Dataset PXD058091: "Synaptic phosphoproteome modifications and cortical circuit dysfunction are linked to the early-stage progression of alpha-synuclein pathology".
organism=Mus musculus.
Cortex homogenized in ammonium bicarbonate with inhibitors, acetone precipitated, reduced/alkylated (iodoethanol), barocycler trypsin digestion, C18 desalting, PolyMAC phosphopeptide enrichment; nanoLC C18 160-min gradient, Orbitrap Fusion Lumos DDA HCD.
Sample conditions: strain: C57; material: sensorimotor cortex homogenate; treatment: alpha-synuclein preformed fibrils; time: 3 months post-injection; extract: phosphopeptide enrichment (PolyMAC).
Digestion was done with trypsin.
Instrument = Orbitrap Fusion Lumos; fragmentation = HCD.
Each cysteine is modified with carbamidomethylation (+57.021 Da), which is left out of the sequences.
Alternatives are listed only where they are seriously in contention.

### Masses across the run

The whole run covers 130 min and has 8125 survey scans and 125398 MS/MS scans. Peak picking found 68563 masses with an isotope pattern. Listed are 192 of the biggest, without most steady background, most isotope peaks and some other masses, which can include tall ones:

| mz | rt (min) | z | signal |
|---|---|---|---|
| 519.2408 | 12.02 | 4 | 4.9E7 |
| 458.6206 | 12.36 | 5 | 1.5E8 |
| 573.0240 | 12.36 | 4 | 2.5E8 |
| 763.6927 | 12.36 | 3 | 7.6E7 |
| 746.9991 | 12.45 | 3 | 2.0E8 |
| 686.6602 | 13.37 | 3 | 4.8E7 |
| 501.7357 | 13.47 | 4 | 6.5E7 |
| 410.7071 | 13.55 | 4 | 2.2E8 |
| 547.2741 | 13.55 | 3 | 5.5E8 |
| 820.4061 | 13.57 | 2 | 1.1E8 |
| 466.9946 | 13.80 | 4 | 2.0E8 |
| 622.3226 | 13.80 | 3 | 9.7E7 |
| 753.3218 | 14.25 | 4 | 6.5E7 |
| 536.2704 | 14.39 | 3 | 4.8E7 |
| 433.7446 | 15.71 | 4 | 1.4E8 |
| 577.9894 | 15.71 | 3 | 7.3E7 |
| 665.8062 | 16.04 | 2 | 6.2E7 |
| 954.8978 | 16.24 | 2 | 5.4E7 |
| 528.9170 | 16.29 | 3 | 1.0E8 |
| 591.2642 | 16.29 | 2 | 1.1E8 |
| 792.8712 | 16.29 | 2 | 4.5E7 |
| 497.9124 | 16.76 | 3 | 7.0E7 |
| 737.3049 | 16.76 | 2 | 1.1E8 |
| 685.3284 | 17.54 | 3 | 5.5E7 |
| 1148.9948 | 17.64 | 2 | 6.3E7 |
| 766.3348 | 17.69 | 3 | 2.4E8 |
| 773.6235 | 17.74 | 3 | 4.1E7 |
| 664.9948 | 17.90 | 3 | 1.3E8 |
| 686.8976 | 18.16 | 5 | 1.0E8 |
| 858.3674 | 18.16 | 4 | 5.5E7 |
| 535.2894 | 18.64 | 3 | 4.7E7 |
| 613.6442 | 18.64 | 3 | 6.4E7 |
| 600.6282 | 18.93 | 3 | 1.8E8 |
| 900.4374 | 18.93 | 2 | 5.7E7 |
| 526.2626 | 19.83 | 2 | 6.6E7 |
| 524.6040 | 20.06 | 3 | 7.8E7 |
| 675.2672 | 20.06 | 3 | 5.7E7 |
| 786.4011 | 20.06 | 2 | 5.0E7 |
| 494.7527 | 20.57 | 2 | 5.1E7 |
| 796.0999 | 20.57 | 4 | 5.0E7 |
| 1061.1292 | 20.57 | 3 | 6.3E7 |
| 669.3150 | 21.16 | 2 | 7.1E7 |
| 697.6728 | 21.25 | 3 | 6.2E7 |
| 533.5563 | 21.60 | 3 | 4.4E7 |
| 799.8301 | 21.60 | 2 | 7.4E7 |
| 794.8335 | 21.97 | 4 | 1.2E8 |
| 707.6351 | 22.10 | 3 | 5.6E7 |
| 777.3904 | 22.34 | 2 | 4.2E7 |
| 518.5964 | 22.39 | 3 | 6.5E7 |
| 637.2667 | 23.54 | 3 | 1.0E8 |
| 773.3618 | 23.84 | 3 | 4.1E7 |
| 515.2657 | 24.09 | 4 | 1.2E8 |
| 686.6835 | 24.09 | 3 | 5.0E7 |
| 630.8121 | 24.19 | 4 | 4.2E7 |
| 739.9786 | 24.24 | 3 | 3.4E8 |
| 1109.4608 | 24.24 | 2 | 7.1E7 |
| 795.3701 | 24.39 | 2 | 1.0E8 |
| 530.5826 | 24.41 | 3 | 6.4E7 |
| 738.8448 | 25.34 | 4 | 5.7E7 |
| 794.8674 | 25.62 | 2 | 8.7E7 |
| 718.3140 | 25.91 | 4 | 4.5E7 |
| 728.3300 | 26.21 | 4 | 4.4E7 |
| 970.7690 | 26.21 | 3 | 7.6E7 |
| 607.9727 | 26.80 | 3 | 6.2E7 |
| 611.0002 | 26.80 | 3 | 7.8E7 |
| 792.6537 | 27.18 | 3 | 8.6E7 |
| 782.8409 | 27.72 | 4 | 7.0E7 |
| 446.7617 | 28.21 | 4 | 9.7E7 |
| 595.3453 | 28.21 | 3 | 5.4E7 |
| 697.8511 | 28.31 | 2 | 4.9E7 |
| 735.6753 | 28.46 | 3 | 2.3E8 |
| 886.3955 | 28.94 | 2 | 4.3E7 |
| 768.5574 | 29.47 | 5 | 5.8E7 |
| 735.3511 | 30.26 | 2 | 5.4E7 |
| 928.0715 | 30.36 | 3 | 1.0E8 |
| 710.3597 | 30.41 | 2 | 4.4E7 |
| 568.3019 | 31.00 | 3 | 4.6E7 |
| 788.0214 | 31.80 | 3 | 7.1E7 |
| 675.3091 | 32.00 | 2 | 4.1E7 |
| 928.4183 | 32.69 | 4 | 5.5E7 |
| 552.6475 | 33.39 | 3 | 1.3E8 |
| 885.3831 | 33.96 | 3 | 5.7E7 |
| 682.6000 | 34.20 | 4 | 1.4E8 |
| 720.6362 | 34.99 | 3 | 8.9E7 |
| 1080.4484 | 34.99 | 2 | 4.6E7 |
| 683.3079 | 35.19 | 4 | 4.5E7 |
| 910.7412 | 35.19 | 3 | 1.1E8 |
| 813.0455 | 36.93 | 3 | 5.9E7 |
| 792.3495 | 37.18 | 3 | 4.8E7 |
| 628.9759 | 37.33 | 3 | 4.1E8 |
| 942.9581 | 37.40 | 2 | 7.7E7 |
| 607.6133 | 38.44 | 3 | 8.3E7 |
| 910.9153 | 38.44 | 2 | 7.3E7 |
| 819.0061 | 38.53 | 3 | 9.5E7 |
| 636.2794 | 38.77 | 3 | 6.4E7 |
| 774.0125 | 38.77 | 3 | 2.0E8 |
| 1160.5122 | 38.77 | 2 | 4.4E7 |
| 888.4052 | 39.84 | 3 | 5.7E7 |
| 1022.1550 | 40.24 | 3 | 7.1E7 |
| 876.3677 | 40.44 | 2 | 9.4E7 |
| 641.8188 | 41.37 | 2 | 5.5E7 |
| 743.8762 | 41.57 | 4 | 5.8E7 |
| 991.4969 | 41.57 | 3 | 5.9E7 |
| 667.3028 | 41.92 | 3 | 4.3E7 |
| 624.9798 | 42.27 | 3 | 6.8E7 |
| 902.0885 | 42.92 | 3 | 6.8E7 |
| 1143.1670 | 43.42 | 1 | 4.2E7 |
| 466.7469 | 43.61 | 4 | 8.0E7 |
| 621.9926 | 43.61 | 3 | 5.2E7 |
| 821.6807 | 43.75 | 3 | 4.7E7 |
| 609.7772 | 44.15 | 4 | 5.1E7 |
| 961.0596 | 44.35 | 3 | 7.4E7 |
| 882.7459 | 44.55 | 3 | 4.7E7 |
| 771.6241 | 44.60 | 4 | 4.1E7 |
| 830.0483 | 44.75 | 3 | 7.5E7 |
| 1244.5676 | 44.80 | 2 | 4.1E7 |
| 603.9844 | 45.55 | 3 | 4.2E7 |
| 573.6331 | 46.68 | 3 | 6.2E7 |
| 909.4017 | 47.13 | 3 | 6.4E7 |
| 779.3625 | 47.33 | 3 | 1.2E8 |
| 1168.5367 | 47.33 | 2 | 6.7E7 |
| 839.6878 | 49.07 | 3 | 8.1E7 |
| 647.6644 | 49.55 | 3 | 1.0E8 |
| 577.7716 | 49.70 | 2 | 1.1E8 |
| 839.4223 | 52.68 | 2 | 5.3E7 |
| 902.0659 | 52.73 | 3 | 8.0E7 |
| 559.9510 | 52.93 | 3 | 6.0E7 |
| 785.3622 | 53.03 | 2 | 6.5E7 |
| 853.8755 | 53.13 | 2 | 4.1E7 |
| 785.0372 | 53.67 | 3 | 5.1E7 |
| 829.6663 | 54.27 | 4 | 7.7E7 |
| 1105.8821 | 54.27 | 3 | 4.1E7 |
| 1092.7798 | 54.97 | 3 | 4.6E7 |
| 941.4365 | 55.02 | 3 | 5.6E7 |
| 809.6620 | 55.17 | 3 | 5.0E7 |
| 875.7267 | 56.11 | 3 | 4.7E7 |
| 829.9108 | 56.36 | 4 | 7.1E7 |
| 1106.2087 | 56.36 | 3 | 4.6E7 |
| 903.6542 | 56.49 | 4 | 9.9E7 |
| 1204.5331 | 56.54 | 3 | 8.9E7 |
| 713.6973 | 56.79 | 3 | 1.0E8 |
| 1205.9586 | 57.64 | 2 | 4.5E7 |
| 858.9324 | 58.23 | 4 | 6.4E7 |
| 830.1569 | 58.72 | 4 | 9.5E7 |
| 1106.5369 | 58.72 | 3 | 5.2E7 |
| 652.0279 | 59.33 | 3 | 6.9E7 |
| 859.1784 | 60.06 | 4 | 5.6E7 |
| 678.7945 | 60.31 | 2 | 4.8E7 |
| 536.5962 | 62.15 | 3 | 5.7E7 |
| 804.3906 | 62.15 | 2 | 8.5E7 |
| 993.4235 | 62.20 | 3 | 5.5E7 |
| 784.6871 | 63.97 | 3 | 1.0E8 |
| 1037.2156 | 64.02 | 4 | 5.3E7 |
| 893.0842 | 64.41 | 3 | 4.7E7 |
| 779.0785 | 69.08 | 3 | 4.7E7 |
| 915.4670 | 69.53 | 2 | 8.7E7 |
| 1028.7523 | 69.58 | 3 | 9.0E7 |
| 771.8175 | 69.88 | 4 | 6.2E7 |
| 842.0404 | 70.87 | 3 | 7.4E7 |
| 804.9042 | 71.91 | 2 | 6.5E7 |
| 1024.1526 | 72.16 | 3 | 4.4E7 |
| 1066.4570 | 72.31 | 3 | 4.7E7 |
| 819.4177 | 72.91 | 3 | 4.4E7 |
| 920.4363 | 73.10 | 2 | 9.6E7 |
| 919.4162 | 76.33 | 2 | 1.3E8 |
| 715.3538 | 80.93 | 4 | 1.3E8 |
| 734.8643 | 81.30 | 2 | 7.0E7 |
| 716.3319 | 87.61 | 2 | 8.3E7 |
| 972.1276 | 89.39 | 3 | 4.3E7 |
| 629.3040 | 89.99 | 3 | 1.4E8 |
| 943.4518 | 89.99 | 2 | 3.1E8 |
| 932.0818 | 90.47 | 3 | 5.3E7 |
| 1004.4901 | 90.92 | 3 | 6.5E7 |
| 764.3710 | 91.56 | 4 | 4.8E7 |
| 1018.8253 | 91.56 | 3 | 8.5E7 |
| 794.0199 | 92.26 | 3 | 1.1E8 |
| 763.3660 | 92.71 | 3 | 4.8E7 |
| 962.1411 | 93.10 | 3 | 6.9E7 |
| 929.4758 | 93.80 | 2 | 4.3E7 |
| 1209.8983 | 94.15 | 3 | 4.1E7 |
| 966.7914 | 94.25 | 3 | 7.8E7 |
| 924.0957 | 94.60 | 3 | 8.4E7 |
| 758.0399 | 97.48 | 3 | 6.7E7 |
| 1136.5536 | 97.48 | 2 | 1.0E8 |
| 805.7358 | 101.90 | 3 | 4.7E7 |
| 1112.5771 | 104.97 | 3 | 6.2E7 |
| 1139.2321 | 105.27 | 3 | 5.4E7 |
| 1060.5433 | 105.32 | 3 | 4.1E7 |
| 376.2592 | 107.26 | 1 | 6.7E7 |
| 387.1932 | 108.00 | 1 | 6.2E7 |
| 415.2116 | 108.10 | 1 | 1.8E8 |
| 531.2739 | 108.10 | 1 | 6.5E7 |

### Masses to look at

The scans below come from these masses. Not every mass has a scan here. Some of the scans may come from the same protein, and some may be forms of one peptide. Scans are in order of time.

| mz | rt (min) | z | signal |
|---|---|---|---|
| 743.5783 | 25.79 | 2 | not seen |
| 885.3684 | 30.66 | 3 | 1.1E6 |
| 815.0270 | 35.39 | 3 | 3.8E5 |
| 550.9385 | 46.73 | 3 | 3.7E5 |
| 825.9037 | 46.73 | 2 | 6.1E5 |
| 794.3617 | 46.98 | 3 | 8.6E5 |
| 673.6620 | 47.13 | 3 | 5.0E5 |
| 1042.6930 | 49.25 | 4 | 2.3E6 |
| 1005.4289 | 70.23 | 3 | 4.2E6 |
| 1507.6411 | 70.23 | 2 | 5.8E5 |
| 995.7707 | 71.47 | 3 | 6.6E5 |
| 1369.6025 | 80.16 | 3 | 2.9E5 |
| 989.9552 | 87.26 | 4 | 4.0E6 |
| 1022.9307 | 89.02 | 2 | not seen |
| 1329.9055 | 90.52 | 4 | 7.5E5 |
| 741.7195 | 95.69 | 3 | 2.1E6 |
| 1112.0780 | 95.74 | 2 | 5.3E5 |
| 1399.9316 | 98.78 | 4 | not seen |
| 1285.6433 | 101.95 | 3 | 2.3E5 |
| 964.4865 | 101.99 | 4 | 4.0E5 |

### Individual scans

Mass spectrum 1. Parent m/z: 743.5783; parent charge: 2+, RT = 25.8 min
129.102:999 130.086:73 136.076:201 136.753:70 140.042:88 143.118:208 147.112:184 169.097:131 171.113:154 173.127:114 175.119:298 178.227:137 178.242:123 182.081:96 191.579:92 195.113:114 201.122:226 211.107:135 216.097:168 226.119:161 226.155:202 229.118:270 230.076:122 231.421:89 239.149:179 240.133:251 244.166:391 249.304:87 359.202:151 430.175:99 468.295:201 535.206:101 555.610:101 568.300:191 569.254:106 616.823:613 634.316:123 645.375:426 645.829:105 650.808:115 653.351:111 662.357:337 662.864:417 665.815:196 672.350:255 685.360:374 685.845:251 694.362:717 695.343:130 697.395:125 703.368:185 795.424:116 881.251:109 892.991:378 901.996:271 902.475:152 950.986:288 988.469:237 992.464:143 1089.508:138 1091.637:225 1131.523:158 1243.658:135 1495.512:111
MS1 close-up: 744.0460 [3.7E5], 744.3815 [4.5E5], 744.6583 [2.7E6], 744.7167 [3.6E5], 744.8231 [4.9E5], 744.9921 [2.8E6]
Fragment annotation: -
Interpretation: none found

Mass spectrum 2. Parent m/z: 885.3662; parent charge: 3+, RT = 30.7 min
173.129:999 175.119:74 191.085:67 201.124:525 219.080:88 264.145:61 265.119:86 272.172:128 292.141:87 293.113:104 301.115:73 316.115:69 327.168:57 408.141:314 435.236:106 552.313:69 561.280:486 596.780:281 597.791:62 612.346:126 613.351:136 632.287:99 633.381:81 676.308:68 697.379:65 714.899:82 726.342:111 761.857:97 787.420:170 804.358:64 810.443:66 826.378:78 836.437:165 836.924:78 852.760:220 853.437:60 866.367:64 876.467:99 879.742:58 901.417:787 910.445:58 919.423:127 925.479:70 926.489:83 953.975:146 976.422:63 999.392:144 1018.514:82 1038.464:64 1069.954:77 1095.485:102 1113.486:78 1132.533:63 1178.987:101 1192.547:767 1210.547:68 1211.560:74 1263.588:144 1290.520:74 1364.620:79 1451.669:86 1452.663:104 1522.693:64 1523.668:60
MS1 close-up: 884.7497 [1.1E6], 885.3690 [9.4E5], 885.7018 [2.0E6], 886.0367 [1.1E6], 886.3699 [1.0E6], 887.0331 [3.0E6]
Fragment annotation: {"173.129": "a2", "175.119": "y1", "191.085": "internal-MS-CO", "201.124": "b2", "219.080": "internal-MS", "272.172": "y2", "292.141": "internal-PGH", "301.115": "internal-GEN", "316.115": "internal-ADE", "327.168": "internal-TAPG", "435.236": "y3", "561.280": "y5-H3PO4", "596.780": "y11-H3PO4²⁺", "632.287": "y12-H3PO4²⁺", "676.308": "y6-H3PO4", "726.342": "y14-H3PO4²⁺", "761.857": "y15-H3PO4²⁺", "804.358": "y7-H3PO4", "826.378": "y16-H3PO4²⁺", "866.367": "y16-H2O²⁺", "901.417": "y8-H3PO4", "976.422": "y19-H3PO4²⁺", "999.392": "y8", "1038.464": "y9-H3PO4", "1095.485": "y10-H3PO4", "1192.547": "y11-H3PO4", "1263.588": "y12-H3PO4", "1290.520": "y11", "1364.620": "y13-H3PO4", "1451.669": "y14-H3PO4", "1452.663": "y14-H3PO4 iso1", "1522.693": "y15-H3PO4"}
Interpretation: TVMSGENADEASTAPGHPQDGS[Phospho]YPR
Probability correct: 99%
From: Potassium voltage-gated channel subfamily A member 1 (Kcna1, P16388)

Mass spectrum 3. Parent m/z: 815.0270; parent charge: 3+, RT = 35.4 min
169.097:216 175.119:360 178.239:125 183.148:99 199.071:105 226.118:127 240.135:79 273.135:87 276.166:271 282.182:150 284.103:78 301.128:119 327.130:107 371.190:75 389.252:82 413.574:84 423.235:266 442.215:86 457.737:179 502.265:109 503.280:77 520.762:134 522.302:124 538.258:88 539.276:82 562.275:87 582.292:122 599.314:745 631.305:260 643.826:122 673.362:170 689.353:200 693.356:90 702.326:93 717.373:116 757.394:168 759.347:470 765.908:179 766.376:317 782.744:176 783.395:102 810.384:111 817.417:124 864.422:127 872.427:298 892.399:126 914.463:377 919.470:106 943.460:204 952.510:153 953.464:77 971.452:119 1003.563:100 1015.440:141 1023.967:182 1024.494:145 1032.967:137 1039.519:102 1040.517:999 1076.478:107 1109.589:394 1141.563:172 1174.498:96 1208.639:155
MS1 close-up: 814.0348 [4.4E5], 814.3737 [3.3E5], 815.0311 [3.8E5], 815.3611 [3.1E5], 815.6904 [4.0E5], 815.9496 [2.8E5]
Fragment annotation: {"175.119": "y1", "276.166": "y2", "282.182": "internal-PAL", "371.190": "b4", "502.265": "y4", "520.762": "y9²⁺", "562.275": "y10-H2O²⁺", "582.292": "y5-NH3", "599.314": "y5", "759.347": "y6", "872.427": "y7", "943.460": "y8", "1040.517": "y9", "1076.478": "b11-H3PO4", "1141.563": "y10"}
Interpretation: SSPVNNHSS[Phospho]PSQTPALCPPETR
Probability correct: 65%
Other candidates: SSPVNNHS[Phospho]SPSQTPALCPPETR (confidence 20%); SS[Phospho]PVNNHSSPSQTPALCPPETR (confidence 5%)
The fragments leave the site open.
From: Centrosomal protein of 170 kDa (Cep170, Q6A065)

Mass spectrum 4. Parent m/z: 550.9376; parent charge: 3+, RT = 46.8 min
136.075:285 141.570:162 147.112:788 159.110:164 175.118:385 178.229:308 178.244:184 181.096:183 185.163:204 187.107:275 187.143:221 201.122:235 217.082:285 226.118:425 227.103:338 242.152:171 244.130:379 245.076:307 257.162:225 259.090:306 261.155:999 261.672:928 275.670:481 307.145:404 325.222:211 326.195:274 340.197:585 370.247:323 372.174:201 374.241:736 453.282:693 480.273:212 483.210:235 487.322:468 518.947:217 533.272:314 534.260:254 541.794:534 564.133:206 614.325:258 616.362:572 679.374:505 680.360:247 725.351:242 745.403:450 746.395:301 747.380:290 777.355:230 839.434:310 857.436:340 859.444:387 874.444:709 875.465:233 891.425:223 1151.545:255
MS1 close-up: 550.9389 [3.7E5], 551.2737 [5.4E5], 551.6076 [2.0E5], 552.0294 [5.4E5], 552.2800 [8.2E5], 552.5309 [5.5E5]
Fragment annotation: {"147.112": "y1", "227.103": "internal-PE", "244.130": "y2-NH3", "257.162": "b3", "259.090": "internal-EE", "261.155": "y2", "275.670": "b6-H3PO4²⁺", "340.197": "b7-H3PO4²⁺", "370.247": "b4", "372.174": "internal-EEI", "374.241": "y3", "453.282": "b5-H3PO4", "487.322": "y4", "616.362": "y5", "679.374": "b7-H3PO4", "745.403": "y6", "777.355": "b7", "857.436": "y7-NH3", "874.444": "y7"}
Interpretation: GAKLT[Phospho]PEEEEILNK
Probability correct: 99%
From: Small ribosomal subunit protein eS8 (Rps8, P62242)

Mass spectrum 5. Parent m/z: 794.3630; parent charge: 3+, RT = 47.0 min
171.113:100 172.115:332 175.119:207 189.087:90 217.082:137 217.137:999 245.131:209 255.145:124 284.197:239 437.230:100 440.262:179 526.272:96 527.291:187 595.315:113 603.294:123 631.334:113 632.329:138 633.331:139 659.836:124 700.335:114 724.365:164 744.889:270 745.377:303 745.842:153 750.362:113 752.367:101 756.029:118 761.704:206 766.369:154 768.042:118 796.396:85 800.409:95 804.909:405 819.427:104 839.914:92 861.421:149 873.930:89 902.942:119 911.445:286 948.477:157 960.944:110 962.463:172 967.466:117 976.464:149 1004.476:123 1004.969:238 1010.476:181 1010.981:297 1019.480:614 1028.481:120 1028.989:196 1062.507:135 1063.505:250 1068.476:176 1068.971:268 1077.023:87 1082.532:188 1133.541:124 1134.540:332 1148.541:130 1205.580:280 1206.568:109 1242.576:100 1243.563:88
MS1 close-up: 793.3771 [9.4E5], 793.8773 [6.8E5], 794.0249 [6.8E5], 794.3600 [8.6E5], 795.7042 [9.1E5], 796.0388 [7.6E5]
Fragment annotation: {"175.119": "y1", "526.272": "b5-H3PO4", "595.315": "y5", "724.365": "y6", "752.367": "b7-H3PO4", "761.704": "prec-H3PO4³⁺", "766.369": "y13²⁺", "861.421": "y7", "962.463": "y8", "1148.541": "y9"}
Interpretation: KGDRS[Phospho]PEPGQTWTHEVFSSR
Probability correct: 90%
From: AHNAK nucleoprotein (Ahnak, E9Q616)
Probably mixed in: MISEGS[Phospho]SPIRCPGQCLSPAPR (3+), giving b2 245.131, y4 440.262, y5 527.291, y7 800.409, y10 1082.532, y11 1242.576

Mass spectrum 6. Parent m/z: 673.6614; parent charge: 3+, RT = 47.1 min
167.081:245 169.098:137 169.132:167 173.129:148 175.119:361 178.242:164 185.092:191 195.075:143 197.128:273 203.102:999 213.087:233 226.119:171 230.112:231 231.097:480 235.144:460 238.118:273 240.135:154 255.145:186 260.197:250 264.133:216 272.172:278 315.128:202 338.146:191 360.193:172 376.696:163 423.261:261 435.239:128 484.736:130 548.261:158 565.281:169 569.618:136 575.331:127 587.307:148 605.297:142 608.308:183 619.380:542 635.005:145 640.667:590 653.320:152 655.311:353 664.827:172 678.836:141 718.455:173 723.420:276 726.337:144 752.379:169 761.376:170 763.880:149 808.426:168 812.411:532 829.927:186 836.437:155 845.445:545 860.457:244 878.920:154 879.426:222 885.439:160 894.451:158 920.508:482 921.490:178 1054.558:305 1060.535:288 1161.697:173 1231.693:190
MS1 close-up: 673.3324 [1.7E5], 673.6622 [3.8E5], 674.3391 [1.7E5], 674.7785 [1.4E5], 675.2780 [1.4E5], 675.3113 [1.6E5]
Fragment annotation: {"203.102": "a2", "213.087": "b2-H2O", "231.097": "b2", "260.197": "y2", "360.193": "internal-PVY", "423.261": "y3", "619.380": "y5", "640.667": "prec-H3PO4³⁺", "718.455": "y6", "723.420": "y13-H3PO4²⁺", "829.927": "y14²⁺", "845.445": "y15-H3PO4²⁺", "885.439": "y15-H2O²⁺", "894.451": "y15²⁺", "920.508": "y8", "1161.697": "y10", "1231.693": "y11-NH3"}
Interpretation: TEEDS[Phospho]KSIKSDVPVYLK isolated at M+1
Probability correct: 50%
Other candidates: TEEDSKS[Phospho]IKSDVPVYLK isolated at M+1 (confidence 40%)
The fragments leave the site open.
From: Centrosomal protein of 170 kDa (Cep170, Q6A065)

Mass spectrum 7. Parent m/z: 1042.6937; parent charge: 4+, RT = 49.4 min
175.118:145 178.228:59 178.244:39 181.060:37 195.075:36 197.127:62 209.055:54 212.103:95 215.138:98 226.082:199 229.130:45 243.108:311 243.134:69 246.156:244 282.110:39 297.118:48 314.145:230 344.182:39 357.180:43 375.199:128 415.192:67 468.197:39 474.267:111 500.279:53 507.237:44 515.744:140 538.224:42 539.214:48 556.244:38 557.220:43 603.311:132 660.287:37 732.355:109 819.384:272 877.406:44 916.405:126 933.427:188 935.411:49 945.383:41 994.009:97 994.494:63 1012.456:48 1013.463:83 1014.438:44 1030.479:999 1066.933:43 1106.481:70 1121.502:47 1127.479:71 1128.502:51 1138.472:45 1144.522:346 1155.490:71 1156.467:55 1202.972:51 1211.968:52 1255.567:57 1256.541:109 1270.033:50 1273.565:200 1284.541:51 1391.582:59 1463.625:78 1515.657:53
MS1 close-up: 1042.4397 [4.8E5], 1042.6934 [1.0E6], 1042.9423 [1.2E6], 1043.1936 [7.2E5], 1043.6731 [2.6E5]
Fragment annotation: {"175.118": "y1", "197.127": "internal-TI-H2O", "212.103": "internal-NP", "215.138": "internal-TI", "226.082": "b2-NH3", "229.130": "y2-NH3", "243.108": "b2", "243.134": "internal-IE", "246.156": "y2", "297.118": "b3-NH3", "314.145": "b3", "344.182": "internal-TIE", "375.199": "y3", "415.192": "b4", "474.267": "y4", "515.744": "y9²⁺", "557.220": "internal-PNSEE", "603.311": "y5", "732.355": "y6", "819.384": "y7", "916.405": "y8-NH3", "933.427": "y8", "1030.479": "y9", "1144.522": "y10", "1256.541": "y11-NH3", "1273.565": "y11"}
Interpretation: NQATSASSEKDNDDDQS[Phospho]DKGTYTIELENPNSEEVEAR isolated at M+1
Probability correct: 20%
Other candidates: NQATSASS[Phospho]EKDNDDDQSDKGTYTIELENPNSEEVEAR isolated at M+1 (confidence 20%); NQATSASSEKDNDDDQSDKGTYT[Phospho]IELENPNSEEVEAR isolated at M+1 (confidence 15%); NQATSASSEKDNDDDQSDKGT[Phospho]YTIELENPNSEEVEAR isolated at M+1 (confidence 10%); anything else (confidence 35%)
The fragments leave the site open.
From: Centrosomal protein of 170 kDa (Cep170, Q6A065), if the peptide is right

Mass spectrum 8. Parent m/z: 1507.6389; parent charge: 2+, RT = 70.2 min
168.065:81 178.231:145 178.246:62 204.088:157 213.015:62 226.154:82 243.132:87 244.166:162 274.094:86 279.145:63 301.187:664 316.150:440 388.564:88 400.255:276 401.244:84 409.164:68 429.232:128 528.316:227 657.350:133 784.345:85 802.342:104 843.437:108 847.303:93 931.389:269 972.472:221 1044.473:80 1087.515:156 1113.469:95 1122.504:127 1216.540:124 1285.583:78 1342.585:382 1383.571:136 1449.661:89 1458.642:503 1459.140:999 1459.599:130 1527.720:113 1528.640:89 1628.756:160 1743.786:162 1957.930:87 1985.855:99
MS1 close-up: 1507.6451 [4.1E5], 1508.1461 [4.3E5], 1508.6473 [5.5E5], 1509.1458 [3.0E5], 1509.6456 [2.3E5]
Fragment annotation: {"226.154": "y2-H2O", "243.132": "internal-IE", "244.166": "y2", "301.187": "y3", "316.150": "b3", "400.255": "y4", "429.232": "b4", "528.316": "y5", "657.350": "y6", "784.345": "b7-H2O", "802.342": "b7", "843.437": "y7", "931.389": "b8", "972.472": "y8", "1044.473": "b9", "1087.515": "y9", "1122.504": "y20-H3PO4²⁺", "1216.540": "y10", "1285.583": "y11-H3PO4", "1342.585": "y12-H3PO4", "1383.571": "y11", "1458.642": "prec-H3PO4²⁺", "1459.140": "prec-H3PO4²⁺ iso1", "1527.720": "y14-H3PO4", "1628.756": "y15-H3PO4", "1743.786": "y16-H3PO4"}
Interpretation: SDLIEDEELEDTGKGS[Phospho]EDEWEQVGPK
Probability correct: 99%
From: Ubiquitin carboxyl-terminal hydrolase 10 (Usp10, P52479)

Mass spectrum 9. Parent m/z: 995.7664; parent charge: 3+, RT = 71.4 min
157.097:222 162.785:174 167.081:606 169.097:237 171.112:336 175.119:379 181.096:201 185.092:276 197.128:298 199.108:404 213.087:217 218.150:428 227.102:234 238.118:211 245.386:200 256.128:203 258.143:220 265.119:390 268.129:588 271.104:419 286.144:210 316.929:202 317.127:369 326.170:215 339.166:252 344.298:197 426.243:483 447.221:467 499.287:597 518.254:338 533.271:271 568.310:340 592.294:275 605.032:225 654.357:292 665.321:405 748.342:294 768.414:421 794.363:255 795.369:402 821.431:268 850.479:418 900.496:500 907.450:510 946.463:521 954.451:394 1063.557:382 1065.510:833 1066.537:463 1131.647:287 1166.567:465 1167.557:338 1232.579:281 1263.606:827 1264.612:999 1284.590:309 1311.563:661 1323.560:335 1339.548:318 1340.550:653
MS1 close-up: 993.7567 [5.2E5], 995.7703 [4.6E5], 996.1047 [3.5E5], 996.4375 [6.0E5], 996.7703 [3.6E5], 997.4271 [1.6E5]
Fragment annotation: {"218.150": "y2", "238.118": "internal-SAP-H2O", "256.128": "internal-SAP", "271.104": "b3-H3PO4", "447.221": "y5", "518.254": "y6", "533.271": "y11²⁺", "665.321": "y7", "794.363": "y8", "907.450": "y9", "1065.510": "y11", "1166.567": "y12", "1263.606": "y13", "1264.612": "y13 iso1", "1339.548": "b12-H3PO4"}
Interpretation: S[Phospho]NSFSDEREFSAPSTPTGTLEFAGGDAK
Probability correct: 50%
Other candidates: SNS[Phospho]FSDEREFSAPSTPTGTLEFAGGDAK (confidence 20%); SNSFS[Phospho]DEREFSAPSTPTGTLEFAGGDAK (confidence 10%); SNSFSDEREFS[Phospho]APSTPTGTLEFAGGDAK (confidence 5%)
The fragments leave the site open.
From: AHNAK nucleoprotein (Ahnak, E9Q616)

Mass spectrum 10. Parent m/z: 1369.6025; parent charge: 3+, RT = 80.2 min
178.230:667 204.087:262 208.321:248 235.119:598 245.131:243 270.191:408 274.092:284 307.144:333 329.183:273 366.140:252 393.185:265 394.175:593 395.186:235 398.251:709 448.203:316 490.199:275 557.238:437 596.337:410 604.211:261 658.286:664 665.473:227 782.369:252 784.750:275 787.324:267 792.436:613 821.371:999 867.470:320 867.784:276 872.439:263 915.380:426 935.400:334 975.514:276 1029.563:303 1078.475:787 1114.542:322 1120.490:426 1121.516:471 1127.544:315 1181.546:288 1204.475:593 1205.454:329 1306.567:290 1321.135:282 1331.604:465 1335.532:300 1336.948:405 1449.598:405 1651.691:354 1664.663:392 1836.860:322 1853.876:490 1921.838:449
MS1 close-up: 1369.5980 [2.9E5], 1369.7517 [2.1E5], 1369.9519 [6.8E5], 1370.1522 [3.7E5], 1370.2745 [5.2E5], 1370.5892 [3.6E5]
Fragment annotation: {"270.191": "b2", "307.144": "y2", "394.175": "y3", "398.251": "b3", "557.238": "y4", "658.286": "y5", "787.324": "y6", "792.436": "b7-H3PO4", "915.380": "y7", "1078.475": "y19²⁺", "1204.475": "y10", "1335.532": "y11", "1336.948": "prec-H3PO4³⁺", "1449.598": "b12", "1853.876": "b17-H3PO4", "1921.838": "y17"}
Interpretation: IRQPS[Phospho]IDLTDDDQTSSVPHSAISDIMSSDQETYSCK
Probability correct: 85%
Other candidates: anything else (confidence 15%)
From: Centrosomal protein of 170 kDa (Cep170, Q6A065)

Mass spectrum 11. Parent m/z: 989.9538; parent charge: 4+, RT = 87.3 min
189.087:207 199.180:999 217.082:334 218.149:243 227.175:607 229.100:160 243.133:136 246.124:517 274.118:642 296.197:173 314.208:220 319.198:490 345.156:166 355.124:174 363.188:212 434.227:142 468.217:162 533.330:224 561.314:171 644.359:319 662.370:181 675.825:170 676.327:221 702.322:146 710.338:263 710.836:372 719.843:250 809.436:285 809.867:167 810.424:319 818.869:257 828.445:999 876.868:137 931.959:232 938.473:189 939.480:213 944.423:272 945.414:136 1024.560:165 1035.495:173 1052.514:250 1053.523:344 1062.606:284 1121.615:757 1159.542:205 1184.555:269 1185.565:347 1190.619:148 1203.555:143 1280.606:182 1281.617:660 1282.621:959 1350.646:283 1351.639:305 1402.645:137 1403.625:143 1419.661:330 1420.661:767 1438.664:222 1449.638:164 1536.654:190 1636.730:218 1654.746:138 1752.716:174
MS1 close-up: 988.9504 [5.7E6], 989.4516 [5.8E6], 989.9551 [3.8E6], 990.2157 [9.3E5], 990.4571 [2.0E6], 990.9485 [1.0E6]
Fragment annotation: {"246.124": "a2", "274.118": "b2", "345.156": "b3", "363.188": "y3", "434.227": "y4", "468.217": "internal-HDSK", "561.314": "y11²⁺", "644.359": "y6", "676.327": "y13-NH3²⁺", "810.424": "y8-H2O", "828.445": "y8", "944.423": "b8", "1024.560": "y10", "1121.615": "y11", "1159.542": "b10", "1184.555": "y21²⁺", "1351.639": "y13-NH3"}
Interpretation: SWASLFHDSKPSASSPMAY[Phospho]VETKCSPPVPSPLASEK isolated at M+1
Probability correct: 35%
Other candidates: SWASLFHDSKPSASSPMAYVETKCS[Phospho]PPVPSPLASEK isolated at M+1 (confidence 30%); SWASLFHDSKPSASS[Phospho]PMAYVETKCSPPVPSPLASEK isolated at M+1 (confidence 10%); SWASLFHDSKPSASSPMAYVET[Phospho]KCSPPVPSPLASEK isolated at M+1 (confidence 5%); anything else (confidence 20%)
The fragments leave the site open.
From: Ubiquitin carboxyl-terminal hydrolase 10 (Usp10, P52479)

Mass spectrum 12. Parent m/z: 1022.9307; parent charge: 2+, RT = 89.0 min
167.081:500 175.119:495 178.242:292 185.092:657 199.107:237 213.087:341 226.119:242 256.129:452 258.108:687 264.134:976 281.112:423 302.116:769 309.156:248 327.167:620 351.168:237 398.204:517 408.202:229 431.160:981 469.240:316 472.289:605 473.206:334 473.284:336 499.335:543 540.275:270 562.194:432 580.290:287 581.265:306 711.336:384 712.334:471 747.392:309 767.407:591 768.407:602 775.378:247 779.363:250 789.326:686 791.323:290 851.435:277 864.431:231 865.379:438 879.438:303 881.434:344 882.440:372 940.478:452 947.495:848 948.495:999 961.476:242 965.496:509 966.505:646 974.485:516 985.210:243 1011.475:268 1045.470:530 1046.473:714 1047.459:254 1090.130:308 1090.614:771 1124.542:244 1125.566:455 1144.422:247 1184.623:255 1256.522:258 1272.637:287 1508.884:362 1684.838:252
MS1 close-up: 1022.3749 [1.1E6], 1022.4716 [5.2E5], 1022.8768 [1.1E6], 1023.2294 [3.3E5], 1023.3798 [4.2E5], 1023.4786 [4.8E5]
Fragment annotation: {"175.119": "y1", "302.116": "b2", "431.160": "b3", "472.289": "y4", "562.194": "b4", "767.407": "y7-H3PO4", "789.326": "b6", "865.379": "y7", "1045.470": "y9-H3PO4", "1256.522": "y10"}
Interpretation: [Acetyl]-MQEMNLLPT[Phospho]PES[Phospho]PVTR
Probability correct: 99%
From: 26S proteasome regulatory subunit 6A (Psmc3, O88685)

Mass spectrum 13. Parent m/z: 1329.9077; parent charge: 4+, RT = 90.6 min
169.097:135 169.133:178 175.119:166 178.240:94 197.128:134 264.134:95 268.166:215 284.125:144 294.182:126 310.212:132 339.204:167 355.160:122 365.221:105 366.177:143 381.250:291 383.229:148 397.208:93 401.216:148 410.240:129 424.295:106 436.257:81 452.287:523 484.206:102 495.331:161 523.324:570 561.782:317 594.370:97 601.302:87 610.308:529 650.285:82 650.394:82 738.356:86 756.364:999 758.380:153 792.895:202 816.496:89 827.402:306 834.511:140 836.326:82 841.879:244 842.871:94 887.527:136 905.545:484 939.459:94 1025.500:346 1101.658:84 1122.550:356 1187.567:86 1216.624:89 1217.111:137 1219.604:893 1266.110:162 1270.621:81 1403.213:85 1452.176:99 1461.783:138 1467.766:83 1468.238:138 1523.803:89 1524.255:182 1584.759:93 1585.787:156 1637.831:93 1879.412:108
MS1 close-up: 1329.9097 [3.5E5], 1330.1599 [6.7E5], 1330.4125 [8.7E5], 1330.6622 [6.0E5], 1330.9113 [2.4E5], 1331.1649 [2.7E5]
Fragment annotation: -
Interpretation: none found

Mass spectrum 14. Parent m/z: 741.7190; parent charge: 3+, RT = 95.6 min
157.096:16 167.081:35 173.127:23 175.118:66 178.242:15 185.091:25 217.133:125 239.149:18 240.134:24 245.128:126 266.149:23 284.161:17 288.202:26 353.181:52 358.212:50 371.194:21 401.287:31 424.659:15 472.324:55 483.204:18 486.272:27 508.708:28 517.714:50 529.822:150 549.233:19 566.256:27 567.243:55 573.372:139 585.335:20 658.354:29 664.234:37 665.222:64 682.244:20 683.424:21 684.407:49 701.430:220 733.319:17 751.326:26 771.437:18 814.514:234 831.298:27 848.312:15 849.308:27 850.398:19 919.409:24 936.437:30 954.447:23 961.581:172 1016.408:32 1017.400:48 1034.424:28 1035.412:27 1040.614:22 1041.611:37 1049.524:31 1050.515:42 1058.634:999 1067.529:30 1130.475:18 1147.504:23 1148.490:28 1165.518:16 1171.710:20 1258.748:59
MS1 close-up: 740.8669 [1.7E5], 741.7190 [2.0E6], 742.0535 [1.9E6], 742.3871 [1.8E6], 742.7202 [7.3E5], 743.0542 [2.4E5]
Fragment annotation: {"157.096": "internal-PS-CO", "167.081": "internal-PS-H2O", "175.118": "y1", "185.091": "internal-PS", "217.133": "internal-PF-CO", "239.149": "b2-H2O", "240.134": "b2-NH3", "245.128": "internal-PF", "266.149": "internal-PSV-H2O", "284.161": "internal-PSV", "288.202": "y2", "358.212": "internal-LPF", "371.194": "internal-PSVS", "401.287": "y3", "424.659": "b7-H2O²⁺", "472.324": "y4", "483.204": "b8²⁺", "486.272": "internal-PFLQ", "517.714": "b9-H2O²⁺", "529.822": "y9²⁺", "573.372": "y5", "658.354": "internal-PFLQTA", "664.234": "b5-H2O", "665.222": "b5-NH3", "682.244": "b5", "683.424": "y6-H2O", "684.407": "y6-NH3", "701.430": "y6", "814.514": "y7", "848.312": "b7-H2O", "849.308": "b7-NH3", "954.447": "b9-H3PO4", "961.581": "y8", "1034.424": "b9-H2O", "1040.614": "y9-H2O", "1041.611": "y9-NH3", "1058.634": "y9", "1067.529": "b10-H3PO4", "1147.504": "b10-H2O", "1148.490": "b10-NH3", "1165.518": "b10", "1171.710": "y10", "1258.748": "y11"}
Interpretation: QKS[Phospho]EEPSVSLPFLQTALLR
Probability correct: 99%
From: Centrosomal protein of 170 kDa (Cep170, Q6A065)

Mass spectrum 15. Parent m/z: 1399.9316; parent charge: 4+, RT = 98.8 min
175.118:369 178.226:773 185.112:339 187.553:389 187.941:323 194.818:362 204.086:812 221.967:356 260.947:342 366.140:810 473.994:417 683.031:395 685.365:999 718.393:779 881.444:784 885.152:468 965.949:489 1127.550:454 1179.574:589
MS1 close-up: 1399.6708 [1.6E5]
Fragment annotation: -
Interpretation: not identified

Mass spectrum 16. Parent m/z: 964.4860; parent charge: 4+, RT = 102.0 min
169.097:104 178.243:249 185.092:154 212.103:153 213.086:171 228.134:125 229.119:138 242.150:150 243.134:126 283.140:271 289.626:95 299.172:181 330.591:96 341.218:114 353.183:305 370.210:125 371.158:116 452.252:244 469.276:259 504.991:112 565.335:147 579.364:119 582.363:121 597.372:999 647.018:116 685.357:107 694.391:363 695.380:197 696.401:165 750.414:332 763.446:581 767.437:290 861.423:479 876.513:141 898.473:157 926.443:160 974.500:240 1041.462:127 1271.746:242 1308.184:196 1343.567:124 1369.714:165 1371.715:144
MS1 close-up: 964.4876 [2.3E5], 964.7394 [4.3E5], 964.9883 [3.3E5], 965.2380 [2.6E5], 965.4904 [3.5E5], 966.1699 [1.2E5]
Fragment annotation: {"185.092": "internal-DP-CO", "212.103": "internal-PN", "213.086": "internal-DP", "228.134": "internal-QV", "229.119": "internal-ID", "242.150": "b2", "243.134": "internal-LE", "283.140": "internal-PNA", "299.172": "internal-INA", "341.218": "internal-LQV", "353.183": "b3-NH3", "370.210": "b3", "371.158": "internal-PDGT", "452.252": "b4-NH3", "469.276": "b4", "565.335": "b5-NH3", "582.363": "b5", "597.372": "y5", "685.357": "y12²⁺", "696.401": "b6", "750.414": "b7-NH3", "763.446": "y7-H3PO4", "767.437": "b7", "861.423": "y7", "876.513": "y8-H3PO4", "898.473": "b8", "974.500": "y8", "1271.746": "y12-H3PO4", "1369.714": "y12"}
Interpretation: QLQVINAMIDPDGTLEALNNMGFPNAILPS[Phospho]PPKQK
Probability correct: 90%
From: Centrosomal protein of 170 kDa (Cep170, Q6A065)

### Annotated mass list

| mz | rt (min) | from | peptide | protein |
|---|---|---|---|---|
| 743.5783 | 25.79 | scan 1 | unlabelled | - |
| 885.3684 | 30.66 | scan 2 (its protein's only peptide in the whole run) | TVMSGENADEASTAPGHPQDGS[Phospho]YPR | Kcna1 (rests on one peptide) |
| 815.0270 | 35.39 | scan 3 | SSPVNNHSS[Phospho]PSQTPALCPPETR (site uncertain) | Cep170 |
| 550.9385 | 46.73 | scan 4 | GAKLT[Phospho]PEEEEILNK | Rps8 |
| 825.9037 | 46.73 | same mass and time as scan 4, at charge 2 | GAKLT[Phospho]PEEEEILNK | Rps8 |
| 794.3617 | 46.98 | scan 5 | KGDRS[Phospho]PEPGQTWTHEVFSSR | Ahnak |
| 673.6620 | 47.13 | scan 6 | TEEDS[Phospho]KSIKSDVPVYLK isolated at M+1 (site uncertain) | Cep170 |
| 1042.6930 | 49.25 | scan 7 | NQATSASSEKDNDDDQS[Phospho]DKGTYTIELENPNSEEVEAR isolated at M+1 (only a guess) | Cep170, if the peptide is right |
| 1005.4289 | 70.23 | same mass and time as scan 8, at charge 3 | SDLIEDEELEDTGKGS[Phospho]EDEWEQVGPK | Usp10 |
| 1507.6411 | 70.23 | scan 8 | SDLIEDEELEDTGKGS[Phospho]EDEWEQVGPK | Usp10 |
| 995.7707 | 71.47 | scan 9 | S[Phospho]NSFSDEREFSAPSTPTGTLEFAGGDAK (site uncertain) | Ahnak |
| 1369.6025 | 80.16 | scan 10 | IRQPS[Phospho]IDLTDDDQTSSVPHSAISDIMSSDQETYSCK | Cep170 |
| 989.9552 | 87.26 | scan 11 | SWASLFHDSKPSASSPMAY[Phospho]VETKCSPPVPSPLASEK isolated at M+1 (site uncertain) | Usp10 |
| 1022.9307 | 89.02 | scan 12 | [Acetyl]-MQEMNLLPT[Phospho]PES[Phospho]PVTR | Psmc3 |
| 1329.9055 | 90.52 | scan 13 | unlabelled | - |
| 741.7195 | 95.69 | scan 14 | QKS[Phospho]EEPSVSLPFLQTALLR | Cep170 |
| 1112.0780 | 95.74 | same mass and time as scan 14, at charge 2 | QKS[Phospho]EEPSVSLPFLQTALLR | Cep170 |
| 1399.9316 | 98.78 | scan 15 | unlabelled | - |
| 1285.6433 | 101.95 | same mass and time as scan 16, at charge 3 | QLQVINAMIDPDGTLEALNNMGFPNAILPS[Phospho]PPKQK | Cep170 |
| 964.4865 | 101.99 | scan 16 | QLQVINAMIDPDGTLEALNNMGFPNAILPS[Phospho]PPKQK | Cep170 |

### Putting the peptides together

- Scans 3, 6, 10, 14 and 16: 5 peptides of Centrosomal protein of 170 kDa (Cep170, Q6A065). These scans cover residues 349-365, 441-459, 1004-1039 and 1486-1542 of its 1588 residues. Scan 7 may belong here too.
- Scans 5 and 9: 2 peptides of AHNAK nucleoprotein (Ahnak, E9Q616). These scans cover residues 90-109 and 5553-5580 of its 5656 residues.
- Scans 8 and 11: 2 peptides of Ubiquitin carboxyl-terminal hydrolase 10 (Usp10, P52479). These scans cover residues 335-370 and 555-580 of its 792 residues.